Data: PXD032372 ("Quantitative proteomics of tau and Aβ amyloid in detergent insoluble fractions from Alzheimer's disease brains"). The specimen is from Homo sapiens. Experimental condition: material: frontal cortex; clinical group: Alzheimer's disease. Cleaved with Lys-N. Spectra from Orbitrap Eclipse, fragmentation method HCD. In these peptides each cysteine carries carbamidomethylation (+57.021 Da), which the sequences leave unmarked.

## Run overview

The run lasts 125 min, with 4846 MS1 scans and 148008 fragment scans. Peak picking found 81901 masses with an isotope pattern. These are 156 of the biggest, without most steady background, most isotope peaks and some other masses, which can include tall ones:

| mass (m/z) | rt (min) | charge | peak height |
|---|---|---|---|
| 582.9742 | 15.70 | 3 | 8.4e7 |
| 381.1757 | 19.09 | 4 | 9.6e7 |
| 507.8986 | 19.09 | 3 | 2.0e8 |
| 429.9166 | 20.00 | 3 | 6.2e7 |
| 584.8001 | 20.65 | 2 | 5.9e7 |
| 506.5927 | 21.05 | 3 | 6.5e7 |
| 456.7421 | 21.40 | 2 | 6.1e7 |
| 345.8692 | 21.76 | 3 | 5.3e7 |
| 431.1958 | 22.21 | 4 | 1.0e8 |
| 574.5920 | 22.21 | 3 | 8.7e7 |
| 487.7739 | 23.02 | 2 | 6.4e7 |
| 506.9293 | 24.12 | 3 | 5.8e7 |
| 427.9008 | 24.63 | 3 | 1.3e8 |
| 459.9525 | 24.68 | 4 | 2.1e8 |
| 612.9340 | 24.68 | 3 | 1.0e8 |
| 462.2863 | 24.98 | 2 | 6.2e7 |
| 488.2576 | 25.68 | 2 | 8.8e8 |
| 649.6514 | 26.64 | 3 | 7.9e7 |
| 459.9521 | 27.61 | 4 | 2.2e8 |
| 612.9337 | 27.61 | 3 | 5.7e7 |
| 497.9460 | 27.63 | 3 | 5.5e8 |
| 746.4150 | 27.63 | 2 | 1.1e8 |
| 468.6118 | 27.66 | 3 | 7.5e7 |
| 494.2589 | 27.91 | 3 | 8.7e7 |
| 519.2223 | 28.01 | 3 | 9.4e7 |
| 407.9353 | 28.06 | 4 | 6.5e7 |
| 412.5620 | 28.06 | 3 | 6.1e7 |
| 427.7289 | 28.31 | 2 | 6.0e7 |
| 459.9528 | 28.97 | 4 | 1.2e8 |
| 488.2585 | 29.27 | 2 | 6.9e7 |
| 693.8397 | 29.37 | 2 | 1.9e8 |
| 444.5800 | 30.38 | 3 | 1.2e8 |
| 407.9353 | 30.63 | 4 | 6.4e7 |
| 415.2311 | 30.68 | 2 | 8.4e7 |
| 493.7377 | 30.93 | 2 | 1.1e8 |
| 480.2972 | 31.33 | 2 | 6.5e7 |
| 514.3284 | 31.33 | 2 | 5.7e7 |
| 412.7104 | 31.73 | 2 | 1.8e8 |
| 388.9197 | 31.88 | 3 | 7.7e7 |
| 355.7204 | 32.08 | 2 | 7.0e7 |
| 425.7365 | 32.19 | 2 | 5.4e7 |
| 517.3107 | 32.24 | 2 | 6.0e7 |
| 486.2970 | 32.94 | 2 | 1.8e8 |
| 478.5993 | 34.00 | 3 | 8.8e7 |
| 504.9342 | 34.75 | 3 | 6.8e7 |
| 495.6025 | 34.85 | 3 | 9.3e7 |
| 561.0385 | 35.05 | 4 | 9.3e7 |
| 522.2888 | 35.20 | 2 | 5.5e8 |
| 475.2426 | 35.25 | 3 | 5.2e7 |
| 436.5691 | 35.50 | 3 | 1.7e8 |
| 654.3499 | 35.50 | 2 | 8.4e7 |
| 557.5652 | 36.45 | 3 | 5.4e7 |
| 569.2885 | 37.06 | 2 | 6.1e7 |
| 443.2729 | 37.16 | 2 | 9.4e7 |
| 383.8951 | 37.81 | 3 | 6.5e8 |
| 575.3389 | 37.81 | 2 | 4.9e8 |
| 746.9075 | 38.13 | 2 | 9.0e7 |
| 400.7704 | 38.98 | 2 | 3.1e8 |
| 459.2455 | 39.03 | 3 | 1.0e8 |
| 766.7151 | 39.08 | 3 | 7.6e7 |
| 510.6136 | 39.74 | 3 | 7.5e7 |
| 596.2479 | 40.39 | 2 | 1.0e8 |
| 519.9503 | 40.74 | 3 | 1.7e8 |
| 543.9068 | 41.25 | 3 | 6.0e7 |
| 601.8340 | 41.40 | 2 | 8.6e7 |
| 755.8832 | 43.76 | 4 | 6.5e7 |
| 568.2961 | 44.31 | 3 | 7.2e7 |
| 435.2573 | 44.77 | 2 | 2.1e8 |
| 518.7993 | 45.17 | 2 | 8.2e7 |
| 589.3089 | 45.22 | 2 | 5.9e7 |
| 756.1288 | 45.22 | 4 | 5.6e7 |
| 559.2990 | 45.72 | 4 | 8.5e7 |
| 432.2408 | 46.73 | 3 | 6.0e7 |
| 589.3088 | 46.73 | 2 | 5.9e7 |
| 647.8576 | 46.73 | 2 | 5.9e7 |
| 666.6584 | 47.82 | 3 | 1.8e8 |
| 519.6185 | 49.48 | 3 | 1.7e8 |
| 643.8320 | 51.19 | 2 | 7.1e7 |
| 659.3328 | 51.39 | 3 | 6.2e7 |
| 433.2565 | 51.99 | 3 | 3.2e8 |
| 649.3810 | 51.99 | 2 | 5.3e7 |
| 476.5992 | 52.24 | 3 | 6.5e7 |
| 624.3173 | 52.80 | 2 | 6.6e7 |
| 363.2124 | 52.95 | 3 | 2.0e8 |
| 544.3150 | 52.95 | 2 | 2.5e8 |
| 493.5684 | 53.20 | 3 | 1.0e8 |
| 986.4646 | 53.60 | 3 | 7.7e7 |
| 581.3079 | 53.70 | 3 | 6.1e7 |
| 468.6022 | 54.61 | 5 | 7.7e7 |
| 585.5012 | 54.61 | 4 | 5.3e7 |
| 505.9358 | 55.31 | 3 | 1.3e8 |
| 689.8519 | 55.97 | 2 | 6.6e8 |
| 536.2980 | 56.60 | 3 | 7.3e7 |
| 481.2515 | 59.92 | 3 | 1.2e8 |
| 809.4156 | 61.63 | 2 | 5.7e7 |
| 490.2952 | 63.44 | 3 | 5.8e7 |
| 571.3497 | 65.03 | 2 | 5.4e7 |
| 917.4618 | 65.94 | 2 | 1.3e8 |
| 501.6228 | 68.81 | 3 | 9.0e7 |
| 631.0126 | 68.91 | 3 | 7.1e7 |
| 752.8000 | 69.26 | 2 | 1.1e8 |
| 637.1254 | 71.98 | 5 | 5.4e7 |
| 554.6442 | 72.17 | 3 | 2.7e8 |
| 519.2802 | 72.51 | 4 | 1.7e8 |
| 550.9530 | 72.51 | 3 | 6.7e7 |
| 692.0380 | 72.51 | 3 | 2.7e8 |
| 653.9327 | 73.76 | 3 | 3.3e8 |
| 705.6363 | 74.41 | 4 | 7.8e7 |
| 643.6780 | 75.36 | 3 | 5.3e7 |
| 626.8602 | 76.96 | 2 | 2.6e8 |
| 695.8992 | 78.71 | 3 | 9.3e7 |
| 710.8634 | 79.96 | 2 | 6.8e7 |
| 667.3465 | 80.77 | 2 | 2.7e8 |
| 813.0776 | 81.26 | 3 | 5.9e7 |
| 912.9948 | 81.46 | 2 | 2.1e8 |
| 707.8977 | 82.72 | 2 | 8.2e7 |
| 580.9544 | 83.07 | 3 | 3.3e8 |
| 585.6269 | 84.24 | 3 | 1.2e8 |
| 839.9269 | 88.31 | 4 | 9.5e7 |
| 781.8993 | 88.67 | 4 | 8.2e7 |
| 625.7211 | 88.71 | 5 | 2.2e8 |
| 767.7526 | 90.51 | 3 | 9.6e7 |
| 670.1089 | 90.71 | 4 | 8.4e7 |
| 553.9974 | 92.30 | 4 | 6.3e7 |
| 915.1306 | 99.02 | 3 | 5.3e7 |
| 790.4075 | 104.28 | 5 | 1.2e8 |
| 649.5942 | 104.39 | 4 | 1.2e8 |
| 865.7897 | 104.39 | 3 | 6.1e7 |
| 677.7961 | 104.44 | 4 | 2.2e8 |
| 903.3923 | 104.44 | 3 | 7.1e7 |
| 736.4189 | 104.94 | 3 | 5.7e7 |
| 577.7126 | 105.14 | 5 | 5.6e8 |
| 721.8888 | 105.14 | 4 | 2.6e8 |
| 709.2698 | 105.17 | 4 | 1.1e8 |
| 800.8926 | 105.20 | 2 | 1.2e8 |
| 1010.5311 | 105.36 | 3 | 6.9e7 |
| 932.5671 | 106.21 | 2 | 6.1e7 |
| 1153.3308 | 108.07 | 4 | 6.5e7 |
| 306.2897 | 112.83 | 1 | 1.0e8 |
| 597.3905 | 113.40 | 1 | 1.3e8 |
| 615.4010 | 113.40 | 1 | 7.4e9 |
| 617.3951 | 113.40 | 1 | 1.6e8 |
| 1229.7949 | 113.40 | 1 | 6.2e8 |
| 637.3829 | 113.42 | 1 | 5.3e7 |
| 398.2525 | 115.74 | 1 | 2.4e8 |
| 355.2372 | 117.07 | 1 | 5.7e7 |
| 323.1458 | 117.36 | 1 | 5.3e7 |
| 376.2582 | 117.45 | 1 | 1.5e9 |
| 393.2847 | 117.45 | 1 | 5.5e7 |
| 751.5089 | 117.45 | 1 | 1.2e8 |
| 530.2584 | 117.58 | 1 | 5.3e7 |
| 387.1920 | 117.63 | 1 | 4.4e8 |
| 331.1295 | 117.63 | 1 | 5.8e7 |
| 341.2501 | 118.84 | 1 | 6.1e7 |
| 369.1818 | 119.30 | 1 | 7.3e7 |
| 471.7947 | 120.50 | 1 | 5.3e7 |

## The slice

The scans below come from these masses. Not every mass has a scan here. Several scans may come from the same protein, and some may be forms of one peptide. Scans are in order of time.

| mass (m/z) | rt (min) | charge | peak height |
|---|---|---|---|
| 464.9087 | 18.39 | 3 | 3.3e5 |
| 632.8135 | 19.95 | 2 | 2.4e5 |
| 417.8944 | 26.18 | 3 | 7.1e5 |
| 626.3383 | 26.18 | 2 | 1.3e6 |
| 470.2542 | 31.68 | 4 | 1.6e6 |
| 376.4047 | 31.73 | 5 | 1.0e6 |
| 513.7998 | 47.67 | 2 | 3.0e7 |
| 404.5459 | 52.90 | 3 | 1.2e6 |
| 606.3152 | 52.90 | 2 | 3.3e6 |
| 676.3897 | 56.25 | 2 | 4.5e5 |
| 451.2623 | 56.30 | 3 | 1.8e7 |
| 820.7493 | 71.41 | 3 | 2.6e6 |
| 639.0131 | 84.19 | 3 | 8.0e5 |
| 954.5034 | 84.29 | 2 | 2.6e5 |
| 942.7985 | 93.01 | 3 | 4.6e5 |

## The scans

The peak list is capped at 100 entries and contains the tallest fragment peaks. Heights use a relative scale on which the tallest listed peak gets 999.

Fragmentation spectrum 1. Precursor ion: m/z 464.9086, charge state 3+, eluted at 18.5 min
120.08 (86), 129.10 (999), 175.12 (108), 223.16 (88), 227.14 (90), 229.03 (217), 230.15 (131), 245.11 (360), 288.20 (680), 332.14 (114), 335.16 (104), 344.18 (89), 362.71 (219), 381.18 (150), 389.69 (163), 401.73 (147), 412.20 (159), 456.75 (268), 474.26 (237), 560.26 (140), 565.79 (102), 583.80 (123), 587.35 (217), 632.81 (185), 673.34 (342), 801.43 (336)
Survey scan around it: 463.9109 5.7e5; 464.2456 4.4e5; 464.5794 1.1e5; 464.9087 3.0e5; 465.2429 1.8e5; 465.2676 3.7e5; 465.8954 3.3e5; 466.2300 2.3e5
Peak labels:
y1: 175.12
y2: 288.20
y4: 474.26
y5: 587.35
y6^2+: 362.71
y10^2+: 632.81
b2^2+: 129.10
b5^2+: 335.16
y9-NH3^2+: 560.26
Rank 1: KKCDHHIADLR
Assignment confidence: very strong
From: Growth arrest-specific protein 7 (GAS7, O60861)

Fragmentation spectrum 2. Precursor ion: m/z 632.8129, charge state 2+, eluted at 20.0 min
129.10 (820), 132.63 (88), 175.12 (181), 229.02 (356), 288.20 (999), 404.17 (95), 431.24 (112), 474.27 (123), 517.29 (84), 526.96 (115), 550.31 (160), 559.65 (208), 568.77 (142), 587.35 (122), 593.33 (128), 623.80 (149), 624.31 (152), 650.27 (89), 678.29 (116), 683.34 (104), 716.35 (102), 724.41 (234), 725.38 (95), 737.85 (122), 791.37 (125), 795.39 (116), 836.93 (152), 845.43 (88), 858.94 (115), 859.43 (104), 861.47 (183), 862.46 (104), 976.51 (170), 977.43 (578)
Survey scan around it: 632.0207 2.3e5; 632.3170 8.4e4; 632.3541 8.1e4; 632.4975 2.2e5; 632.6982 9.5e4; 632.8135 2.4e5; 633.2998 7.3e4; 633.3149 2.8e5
Relative to scan 1, this peptide measures about 128.09 Da lighter. Recurring here: that scan's y1, y2, y4 and y5. Shifted by that mass, divided by the ion's charge: that scan's y10^2+ to 568.77 (y9^2+ here).
Peak labels:
y1: 175.12
y2: 288.20
y4: 474.27
y5: 587.35
y6: 724.41
y7: 861.47
y7^2+: 431.24
y8: 976.51
y9^2+: 568.77
b5: 678.29
b6: 791.37
b8: 977.43
precursor-H2O^2+: 623.80
precursor-NH3^2+: 624.31
Rank 1: KCDHHIADLR
Assignment confidence: very strong
From: Growth arrest-specific protein 7 (GAS7, O60861)

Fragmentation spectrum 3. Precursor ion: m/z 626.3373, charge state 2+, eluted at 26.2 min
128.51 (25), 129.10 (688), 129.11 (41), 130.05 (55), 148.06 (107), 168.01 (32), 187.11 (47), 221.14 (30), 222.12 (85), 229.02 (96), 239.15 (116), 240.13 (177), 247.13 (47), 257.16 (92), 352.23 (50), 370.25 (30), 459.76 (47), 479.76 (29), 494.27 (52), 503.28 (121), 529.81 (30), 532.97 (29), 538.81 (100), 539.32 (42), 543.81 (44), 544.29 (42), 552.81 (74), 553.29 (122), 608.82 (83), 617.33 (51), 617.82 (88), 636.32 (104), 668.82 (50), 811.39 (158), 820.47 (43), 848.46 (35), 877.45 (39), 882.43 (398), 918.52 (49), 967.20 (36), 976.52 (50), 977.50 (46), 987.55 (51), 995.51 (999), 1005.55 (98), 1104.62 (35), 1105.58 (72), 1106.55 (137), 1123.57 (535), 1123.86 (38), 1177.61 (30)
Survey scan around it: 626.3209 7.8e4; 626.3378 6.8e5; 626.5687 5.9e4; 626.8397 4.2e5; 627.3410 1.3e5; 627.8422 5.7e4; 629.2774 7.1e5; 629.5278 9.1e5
Peak labels:
y1: 148.06
y2: 247.13
y7: 811.39
y8: 882.43
y9: 995.51
y10: 1123.57
b2: 257.16
b3: 370.25
b8: 918.52
b8^2+: 459.76
b9: 1005.55
b9^2+: 503.28
b10: 1104.62
b10^2+: 552.81
y1-H2O: 130.05
y9-H2O: 977.50
y10-H2O: 1105.58
y10-NH3: 1106.55
y10-H2O^2+: 553.29
b2-H2O: 239.15
b2-NH3: 240.13
b3-H2O: 352.23
b9-H2O: 987.55
b9-H2O^2+: 494.27
b10-H2O^2+: 543.81
b10-NH3^2+: 544.29
precursor-H2O^2+: 617.33
precursor-NH3^2+: 617.82
internal SV: 187.11
imm R: 129.11
Rank 1: KQLASRYASVE
Assignment confidence: very strong
From: Growth arrest-specific protein 7 (GAS7, O60861)

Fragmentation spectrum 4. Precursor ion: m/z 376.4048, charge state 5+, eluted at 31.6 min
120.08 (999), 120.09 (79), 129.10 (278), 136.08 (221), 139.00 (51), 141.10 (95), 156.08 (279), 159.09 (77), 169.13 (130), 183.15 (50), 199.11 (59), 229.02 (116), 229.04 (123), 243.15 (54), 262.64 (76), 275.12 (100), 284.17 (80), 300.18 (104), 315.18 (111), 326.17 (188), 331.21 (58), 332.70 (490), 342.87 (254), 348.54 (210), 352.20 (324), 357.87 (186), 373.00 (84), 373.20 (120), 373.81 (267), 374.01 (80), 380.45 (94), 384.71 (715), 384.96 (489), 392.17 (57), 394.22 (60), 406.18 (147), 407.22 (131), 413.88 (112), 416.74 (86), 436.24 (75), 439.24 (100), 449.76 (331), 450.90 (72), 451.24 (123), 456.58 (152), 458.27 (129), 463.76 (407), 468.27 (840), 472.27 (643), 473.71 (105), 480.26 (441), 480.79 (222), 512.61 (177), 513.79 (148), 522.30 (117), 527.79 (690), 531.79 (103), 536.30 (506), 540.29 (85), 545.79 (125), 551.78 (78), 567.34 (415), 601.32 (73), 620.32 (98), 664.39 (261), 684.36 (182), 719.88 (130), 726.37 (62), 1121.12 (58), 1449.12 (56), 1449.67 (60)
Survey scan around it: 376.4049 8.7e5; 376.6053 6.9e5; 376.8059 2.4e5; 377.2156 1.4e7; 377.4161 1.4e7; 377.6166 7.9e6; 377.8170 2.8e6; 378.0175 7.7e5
Peak labels:
y1: 156.08
y4: 540.29
y5: 726.37
y9^2+: 620.32
y9^3+: 413.88
y10^2+: 684.36
y10^3+: 456.58
y11^2+: 719.88
y11^3+: 480.26
y12^3+: 512.61
b3-NH3: 326.17
precursor-NH3^5+: 373.00
imm W: 159.09
precursor-NH3^5+ iso1: 373.20
Rank 1: KVDPAKDRELWVREH
Assignment confidence: strong
From: Growth arrest-specific protein 7 (GAS7, O60861)

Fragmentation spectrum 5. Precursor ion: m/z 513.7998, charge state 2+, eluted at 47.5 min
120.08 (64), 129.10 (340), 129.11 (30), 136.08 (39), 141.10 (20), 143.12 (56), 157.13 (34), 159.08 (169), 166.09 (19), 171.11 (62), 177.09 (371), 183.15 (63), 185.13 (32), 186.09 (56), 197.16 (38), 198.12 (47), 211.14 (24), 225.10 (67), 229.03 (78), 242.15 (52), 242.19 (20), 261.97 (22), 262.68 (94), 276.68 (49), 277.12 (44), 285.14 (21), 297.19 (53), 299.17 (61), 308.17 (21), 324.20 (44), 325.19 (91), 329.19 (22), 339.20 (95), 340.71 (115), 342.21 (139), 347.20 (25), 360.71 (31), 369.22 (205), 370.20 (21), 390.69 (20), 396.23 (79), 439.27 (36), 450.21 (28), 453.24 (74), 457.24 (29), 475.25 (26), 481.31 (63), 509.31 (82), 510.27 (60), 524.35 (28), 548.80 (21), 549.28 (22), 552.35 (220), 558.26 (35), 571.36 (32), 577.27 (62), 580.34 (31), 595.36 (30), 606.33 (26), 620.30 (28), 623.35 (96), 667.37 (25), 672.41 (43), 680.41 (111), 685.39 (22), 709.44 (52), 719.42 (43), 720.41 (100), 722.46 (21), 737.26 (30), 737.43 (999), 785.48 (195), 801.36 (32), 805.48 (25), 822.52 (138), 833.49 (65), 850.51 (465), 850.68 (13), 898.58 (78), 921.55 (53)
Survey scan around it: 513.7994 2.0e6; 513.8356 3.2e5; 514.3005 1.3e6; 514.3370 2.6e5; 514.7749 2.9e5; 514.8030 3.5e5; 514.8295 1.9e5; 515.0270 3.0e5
Peak labels:
y2: 177.09
y4: 347.20
y5: 475.25
y7: 685.39
b3: 342.21
b4: 439.27
b5: 552.35
b5^2+: 276.68
b6: 680.41
b6^2+: 340.71
b7: 737.43
b7^2+: 369.22
b8: 850.51
b9: 921.55
y2-H2O: 159.08
y4-H2O: 329.19
y5-H2O: 457.24
y7-H2O: 667.37
b2-NH3: 211.14
b3-H2O: 324.20
b3-NH3: 325.19
b7-H2O: 719.42
b7-NH3: 720.41
b7-NH3^2+: 360.71
b8-NH3: 833.49
a5: 524.35
a7: 709.44
a8: 822.52
internal GL-CO: 143.12
internal LA-CO: 157.13
internal GL: 171.11
internal LA: 185.13
internal QG: 186.09
internal IQ: 242.15
internal IQG: 299.17
internal PIQ: 339.20
internal PIQG: 396.23
internal NPIQ: 453.24
internal PIQGL: 509.31
internal PIQGLA: 580.34
Rank 1: KVNPIQGLAS
Assignment confidence: very strong
From: Cytochrome c oxidase subunit 4 isoform 1, mitochondrial (COX4I1, P13073)

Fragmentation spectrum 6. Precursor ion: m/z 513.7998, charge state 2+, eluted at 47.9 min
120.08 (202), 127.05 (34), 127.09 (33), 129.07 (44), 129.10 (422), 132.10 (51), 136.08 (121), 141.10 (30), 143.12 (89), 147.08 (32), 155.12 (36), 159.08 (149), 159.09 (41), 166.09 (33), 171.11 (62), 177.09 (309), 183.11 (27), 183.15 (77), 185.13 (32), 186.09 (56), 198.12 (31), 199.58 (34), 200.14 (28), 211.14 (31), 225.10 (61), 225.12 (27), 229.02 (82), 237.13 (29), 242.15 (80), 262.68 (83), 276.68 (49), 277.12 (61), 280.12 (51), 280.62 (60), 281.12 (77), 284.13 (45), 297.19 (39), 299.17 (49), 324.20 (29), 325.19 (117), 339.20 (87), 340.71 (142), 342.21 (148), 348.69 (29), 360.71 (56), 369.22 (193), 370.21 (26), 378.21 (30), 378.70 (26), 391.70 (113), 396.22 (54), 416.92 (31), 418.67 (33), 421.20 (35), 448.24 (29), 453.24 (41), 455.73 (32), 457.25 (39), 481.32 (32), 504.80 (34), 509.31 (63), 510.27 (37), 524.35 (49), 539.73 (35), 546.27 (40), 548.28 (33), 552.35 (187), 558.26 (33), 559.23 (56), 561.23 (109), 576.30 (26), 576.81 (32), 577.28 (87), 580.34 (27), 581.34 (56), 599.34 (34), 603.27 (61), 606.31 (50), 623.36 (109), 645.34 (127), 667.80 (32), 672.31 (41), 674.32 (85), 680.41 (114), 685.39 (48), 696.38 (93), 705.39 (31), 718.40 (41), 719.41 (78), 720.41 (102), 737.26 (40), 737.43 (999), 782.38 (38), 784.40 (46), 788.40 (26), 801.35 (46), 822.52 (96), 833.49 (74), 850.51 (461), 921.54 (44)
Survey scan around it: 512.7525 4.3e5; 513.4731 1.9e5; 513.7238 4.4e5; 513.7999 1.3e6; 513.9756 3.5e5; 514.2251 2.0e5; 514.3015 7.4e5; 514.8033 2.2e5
The same precursor as scan 5 and at about the same time. Shared peaks include that scan's b6, b6^2+, b7, b7^2+, b8, b9, y2 and y7.
Peak labels:
y2: 177.09
y7: 685.39
b3: 342.21
b5: 552.35
b5^2+: 276.68
b6: 680.41
b6^2+: 340.71
b7: 737.43
b7^2+: 369.22
b8: 850.51
b9: 921.54
y2-H2O: 159.08
y5-H2O: 457.25
b2-NH3: 211.14
b3-H2O: 324.20
b3-NH3: 325.19
b7-H2O: 719.41
b7-NH3: 720.41
b7-NH3^2+: 360.71
b8-NH3: 833.49
a5: 524.35
a8: 822.52
precursor-H2O^2+: 504.80
internal GL-CO: 143.12
internal GL: 171.11
internal LA: 185.13
internal QG: 186.09
internal IQ: 242.15
internal IQG: 299.17
internal PIQ: 339.20
internal QGLA: 370.21
internal PIQG: 396.22
internal NPIQ: 453.24
internal PIQGL: 509.31
internal PIQGLA: 580.34
Rank 1: KVNPIQGLAS
Assignment confidence: very strong
From: Cytochrome c oxidase subunit 4 isoform 1, mitochondrial (COX4I1, P13073)

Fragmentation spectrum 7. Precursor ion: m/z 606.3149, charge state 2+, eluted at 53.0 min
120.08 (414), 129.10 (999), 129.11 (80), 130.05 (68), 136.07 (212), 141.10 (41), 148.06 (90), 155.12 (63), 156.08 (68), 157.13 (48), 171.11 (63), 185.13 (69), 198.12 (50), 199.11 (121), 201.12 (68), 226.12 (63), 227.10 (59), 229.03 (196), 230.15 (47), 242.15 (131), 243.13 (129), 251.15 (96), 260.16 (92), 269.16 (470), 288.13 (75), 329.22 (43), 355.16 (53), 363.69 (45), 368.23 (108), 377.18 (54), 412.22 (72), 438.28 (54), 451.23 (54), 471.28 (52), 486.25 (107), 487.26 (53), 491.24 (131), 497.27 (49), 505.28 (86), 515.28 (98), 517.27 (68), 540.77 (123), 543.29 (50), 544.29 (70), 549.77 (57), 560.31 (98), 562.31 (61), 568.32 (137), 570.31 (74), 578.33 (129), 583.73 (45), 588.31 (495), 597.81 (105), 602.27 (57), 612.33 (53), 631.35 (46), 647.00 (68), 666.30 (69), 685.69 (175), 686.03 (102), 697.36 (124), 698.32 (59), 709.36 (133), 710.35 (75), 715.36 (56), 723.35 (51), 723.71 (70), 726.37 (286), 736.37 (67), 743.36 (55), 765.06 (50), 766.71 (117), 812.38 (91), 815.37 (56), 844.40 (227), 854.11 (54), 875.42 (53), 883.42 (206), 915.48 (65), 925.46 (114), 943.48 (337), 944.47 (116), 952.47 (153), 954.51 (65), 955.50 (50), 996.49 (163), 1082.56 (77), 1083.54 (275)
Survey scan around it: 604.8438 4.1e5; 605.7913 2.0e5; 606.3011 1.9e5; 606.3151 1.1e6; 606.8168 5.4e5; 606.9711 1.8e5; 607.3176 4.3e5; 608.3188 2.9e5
Peak labels:
y2: 269.16
y3: 368.23
y4: 497.27
y5: 568.32
y6: 697.36
y7: 812.38
y8: 883.42
y9: 996.49
y10: 1083.54
b3: 329.22
b5: 515.28
b7: 715.36
b8: 844.40
b9: 943.48
b10^2+: 540.77
y2-H2O: 251.15
b2-H2O: 198.12
b2-NH3: 199.11
b9-H2O: 925.46
a9: 915.48
precursor-NH3^2+: 597.81
Rank 1: KSLADEAEVHL
Assignment confidence: very strong
From: Growth arrest-specific protein 7 (GAS7, O60861)

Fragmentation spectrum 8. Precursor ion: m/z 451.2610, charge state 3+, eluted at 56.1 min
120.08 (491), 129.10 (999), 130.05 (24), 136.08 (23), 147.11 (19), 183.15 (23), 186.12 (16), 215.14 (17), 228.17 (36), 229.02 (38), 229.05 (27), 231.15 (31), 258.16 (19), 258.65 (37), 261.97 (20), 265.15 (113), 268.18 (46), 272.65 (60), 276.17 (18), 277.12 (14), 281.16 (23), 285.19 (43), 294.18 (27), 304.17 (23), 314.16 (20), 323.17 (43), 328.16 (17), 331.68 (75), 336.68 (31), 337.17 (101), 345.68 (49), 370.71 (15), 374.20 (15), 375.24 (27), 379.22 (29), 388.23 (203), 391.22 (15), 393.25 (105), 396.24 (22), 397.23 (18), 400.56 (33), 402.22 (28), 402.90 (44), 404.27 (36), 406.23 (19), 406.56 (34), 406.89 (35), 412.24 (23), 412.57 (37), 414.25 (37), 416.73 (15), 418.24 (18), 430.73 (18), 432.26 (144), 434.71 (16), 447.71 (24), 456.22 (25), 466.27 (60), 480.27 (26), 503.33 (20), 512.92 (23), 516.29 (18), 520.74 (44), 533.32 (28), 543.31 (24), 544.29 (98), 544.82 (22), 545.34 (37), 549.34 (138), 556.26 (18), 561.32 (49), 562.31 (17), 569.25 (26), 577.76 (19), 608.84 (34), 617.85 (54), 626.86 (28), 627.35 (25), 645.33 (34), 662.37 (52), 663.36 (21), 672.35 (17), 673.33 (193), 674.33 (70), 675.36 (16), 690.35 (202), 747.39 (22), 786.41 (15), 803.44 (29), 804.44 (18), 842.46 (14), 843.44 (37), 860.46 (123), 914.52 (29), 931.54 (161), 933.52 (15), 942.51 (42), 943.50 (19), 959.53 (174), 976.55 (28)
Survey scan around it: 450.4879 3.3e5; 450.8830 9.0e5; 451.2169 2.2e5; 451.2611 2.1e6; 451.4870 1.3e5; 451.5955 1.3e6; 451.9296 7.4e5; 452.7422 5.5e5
Peak labels:
y2: 265.15
y3: 393.25
y5: 549.34
y7^2+: 396.24
b4: 561.32
b4^2+: 281.16
b5: 690.35
b5^2+: 345.68
b6: 803.44
b6^2+: 402.22
b7: 860.46
b7^2+: 430.73
b8: 959.53
b8^2+: 480.27
b10^2+: 617.85
y3-H2O: 375.24
b2-NH3: 268.18
b4-H2O: 543.31
b4-NH3: 544.29
b4-NH3^2+: 272.65
b5-H2O: 672.35
b5-NH3: 673.33
b5-H2O^2+: 336.68
b5-NH3^2+: 337.17
b6-NH3: 786.41
b7-H2O: 842.46
b7-NH3: 843.44
b8-NH3: 942.51
b10-H2O^2+: 608.84
a4: 533.32
a8: 931.54
internal VK: 228.17
internal KF: 276.17
internal FE: 277.12
internal GVK: 285.19
internal GVKF: 432.26
imm F: 120.08
Rank 1: KRFEELGVKFV
Assignment confidence: very strong
From: Lactoylglutathione lyase (GLO1, Q04760)

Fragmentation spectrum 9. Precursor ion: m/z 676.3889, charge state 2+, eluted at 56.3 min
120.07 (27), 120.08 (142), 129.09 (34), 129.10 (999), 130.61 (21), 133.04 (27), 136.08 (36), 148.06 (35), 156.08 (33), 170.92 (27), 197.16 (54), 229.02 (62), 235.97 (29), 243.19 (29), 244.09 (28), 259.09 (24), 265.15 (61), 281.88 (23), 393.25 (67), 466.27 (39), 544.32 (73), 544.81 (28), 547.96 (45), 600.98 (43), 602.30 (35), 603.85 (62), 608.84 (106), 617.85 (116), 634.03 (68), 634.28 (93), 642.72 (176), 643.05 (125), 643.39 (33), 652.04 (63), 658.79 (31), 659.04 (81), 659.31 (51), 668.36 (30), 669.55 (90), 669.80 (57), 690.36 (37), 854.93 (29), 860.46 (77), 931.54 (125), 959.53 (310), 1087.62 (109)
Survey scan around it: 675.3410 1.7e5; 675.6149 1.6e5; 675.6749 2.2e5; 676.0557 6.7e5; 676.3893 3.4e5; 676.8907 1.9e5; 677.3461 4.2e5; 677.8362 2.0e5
Same neutral mass as scan 8, in a different charge state and at about the same time. Recurring here: that scan's b5, b7, b8, b10^2+, y2 and y3.
Peak labels:
y2: 265.15
y3: 393.25
b5: 690.36
b7: 860.46
b8: 959.53
b9: 1087.62
b9^2+: 544.32
b10^2+: 617.85
b10-H2O^2+: 608.84
imm F: 120.08
Rank 1: KRFEELGVKFV
Assignment confidence: very strong
From: Lactoylglutathione lyase (GLO1, Q04760)

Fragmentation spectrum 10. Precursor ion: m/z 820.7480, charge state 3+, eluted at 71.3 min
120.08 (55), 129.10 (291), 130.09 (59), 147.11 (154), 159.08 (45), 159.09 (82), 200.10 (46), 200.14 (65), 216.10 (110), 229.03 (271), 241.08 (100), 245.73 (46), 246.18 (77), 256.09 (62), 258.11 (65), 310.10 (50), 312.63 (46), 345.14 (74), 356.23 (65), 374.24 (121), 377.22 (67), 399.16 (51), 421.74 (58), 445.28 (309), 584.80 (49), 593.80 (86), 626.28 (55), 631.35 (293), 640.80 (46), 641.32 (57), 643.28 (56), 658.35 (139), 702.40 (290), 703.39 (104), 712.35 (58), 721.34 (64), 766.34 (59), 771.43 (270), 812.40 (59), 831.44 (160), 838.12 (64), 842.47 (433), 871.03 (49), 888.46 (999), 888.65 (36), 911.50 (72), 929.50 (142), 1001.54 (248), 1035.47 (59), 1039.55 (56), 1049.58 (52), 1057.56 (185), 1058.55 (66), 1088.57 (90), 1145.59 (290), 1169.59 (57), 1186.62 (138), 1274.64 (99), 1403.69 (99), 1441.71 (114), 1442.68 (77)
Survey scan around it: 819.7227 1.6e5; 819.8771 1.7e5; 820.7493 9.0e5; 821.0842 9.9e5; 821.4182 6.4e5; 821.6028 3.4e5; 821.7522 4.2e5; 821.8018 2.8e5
Peak labels:
y1: 147.11
y2: 246.18
y3: 374.24
y4: 445.28
y5: 631.35
y6: 702.40
y7: 831.44
y8: 888.46
y9: 1001.54
y10: 1088.57
y11: 1145.59
y12: 1274.64
y13: 1403.69
b6: 658.35
b7: 771.43
b8: 842.47
b8^2+: 421.74
b9: 929.50
b10: 1057.56
b11: 1186.62
b11^2+: 593.80
y1-H2O: 129.10
y1-NH3: 130.09
y3-H2O: 356.23
b6-NH3: 641.32
b7-H2O^2+: 377.22
b9-H2O: 911.50
b10-H2O: 1039.55
b11-NH3: 1169.59
b11-H2O^2+: 584.80
b14-H2O: 1441.71
b14-NH3: 1442.68
b14-H2O^2+: 721.34
internal AS: 159.08
internal AQ: 200.10
internal SQ: 216.10
internal QE: 258.11
internal SQE: 345.14
imm W: 159.09
Rank 1: KLSQNSLASQEEGSLGEAWAQVK
Assignment confidence: very strong
From: Growth arrest-specific protein 7 (GAS7, O60861)

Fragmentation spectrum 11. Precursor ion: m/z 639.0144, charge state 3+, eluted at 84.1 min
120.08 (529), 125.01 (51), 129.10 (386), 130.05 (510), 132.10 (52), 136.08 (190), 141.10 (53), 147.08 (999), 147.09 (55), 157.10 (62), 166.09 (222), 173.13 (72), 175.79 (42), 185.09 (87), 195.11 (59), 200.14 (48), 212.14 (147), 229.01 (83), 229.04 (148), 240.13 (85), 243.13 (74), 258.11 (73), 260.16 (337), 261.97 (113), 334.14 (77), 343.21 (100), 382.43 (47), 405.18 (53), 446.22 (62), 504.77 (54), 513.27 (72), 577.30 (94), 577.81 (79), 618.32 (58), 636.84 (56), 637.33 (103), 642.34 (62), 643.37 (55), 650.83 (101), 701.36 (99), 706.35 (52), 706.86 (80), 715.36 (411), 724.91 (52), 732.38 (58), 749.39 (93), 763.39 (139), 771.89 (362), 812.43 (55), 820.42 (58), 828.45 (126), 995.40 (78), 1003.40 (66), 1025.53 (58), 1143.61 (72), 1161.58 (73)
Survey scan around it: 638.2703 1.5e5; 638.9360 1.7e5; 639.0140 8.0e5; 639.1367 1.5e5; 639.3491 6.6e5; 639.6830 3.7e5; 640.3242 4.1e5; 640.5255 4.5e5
Peak labels:
y1: 147.08
y2: 260.16
b2^2+: 129.10
b10: 1025.53
b10^2+: 513.27
b12^2+: 577.30
b13^2+: 650.83
b14^2+: 715.36
b15^2+: 771.89
b16^2+: 828.45
y1-NH3: 130.05
y2-NH3: 243.13
b6-NH3: 637.33
b14-H2O^2+: 706.35
b15-NH3^2+: 763.39
internal GFE: 334.14
internal AGFE: 405.18
imm F: 120.08
Rank 1: KKDPQGNGTVAGFELLLQ
Assignment confidence: strong
From: Growth arrest-specific protein 7 (GAS7, O60861)

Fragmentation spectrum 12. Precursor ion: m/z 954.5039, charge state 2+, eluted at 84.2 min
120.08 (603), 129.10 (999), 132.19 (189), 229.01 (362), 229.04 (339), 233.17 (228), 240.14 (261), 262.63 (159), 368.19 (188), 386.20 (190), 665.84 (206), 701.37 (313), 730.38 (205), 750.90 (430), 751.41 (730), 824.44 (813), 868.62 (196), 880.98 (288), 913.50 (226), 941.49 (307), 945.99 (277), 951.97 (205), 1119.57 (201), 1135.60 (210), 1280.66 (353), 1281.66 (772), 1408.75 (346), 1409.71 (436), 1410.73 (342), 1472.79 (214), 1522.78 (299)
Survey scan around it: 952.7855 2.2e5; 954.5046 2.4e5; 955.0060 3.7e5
Peak labels: nothing assigned
Rank 1: not identified

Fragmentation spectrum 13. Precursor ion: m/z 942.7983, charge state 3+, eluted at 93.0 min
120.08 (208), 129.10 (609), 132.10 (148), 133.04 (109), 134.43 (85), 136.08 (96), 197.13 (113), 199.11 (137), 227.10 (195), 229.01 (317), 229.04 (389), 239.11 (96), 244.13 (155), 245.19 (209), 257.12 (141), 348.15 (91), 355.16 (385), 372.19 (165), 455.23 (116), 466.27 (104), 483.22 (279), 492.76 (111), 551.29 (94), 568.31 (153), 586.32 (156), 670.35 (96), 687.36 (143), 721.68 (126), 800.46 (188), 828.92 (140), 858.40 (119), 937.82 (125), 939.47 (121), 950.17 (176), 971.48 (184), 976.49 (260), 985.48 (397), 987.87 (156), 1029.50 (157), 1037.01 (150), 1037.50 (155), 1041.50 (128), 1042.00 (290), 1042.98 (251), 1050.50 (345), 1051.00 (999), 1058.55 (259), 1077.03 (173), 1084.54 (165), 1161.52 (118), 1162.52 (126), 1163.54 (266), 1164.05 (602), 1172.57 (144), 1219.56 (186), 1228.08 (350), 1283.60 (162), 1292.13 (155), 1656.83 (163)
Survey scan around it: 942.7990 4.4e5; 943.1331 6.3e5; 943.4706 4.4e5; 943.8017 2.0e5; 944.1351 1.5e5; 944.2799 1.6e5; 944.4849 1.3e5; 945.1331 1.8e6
Peak labels:
y1: 132.10
y2: 245.19
y21^2+: 1228.08
b3: 372.19
b5: 586.32
b6: 687.36
b7: 800.46
b18^2+: 1050.50
b20^2+: 1163.54
b3-NH3: 355.16
b4-H2O: 455.23
b5-H2O: 568.31
b6-NH3: 670.35
b18-H2O^2+: 1041.50
b18-NH3^2+: 1042.00
internal PEQQ: 483.22
imm F: 120.08
imm C(cam): 133.04
Rank 1: KENTITINCVTFPHPDTMPEQQLL
Assignment confidence: strong
From: Growth arrest-specific protein 7 (GAS7, O60861)

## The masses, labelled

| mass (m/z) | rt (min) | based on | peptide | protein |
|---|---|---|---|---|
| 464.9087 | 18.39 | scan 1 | KKCDHHIADLR | GAS7 |
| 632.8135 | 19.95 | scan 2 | KCDHHIADLR | GAS7 |
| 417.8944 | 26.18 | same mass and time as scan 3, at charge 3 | KQLASRYASVE | GAS7 |
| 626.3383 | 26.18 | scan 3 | KQLASRYASVE | GAS7 |
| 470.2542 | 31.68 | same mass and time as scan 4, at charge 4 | KVDPAKDRELWVREH | GAS7 |
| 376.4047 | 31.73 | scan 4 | KVDPAKDRELWVREH | GAS7 |
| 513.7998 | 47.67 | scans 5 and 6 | KVNPIQGLAS | COX4I1 |
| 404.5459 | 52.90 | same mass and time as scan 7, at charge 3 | KSLADEAEVHL | GAS7 |
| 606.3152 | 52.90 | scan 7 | KSLADEAEVHL | GAS7 |
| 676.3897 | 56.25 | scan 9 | KRFEELGVKFV | GLO1 |
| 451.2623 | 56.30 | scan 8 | KRFEELGVKFV | GLO1 |
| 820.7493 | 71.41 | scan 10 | KLSQNSLASQEEGSLGEAWAQVK | GAS7 |
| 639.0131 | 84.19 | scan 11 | KKDPQGNGTVAGFELLLQ | GAS7 |
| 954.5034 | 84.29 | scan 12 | unknown | - |
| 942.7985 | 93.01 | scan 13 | KENTITINCVTFPHPDTMPEQQLL | GAS7 |

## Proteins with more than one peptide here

- Scans 1, 2, 3, 4, 7, 10, 11 and 13: 8 peptides of Growth arrest-specific protein 7 (GAS7, O60861). These scans cover residues 170-193, 208-225, 257-290, 316-337 and 450-464 of its 476 residues.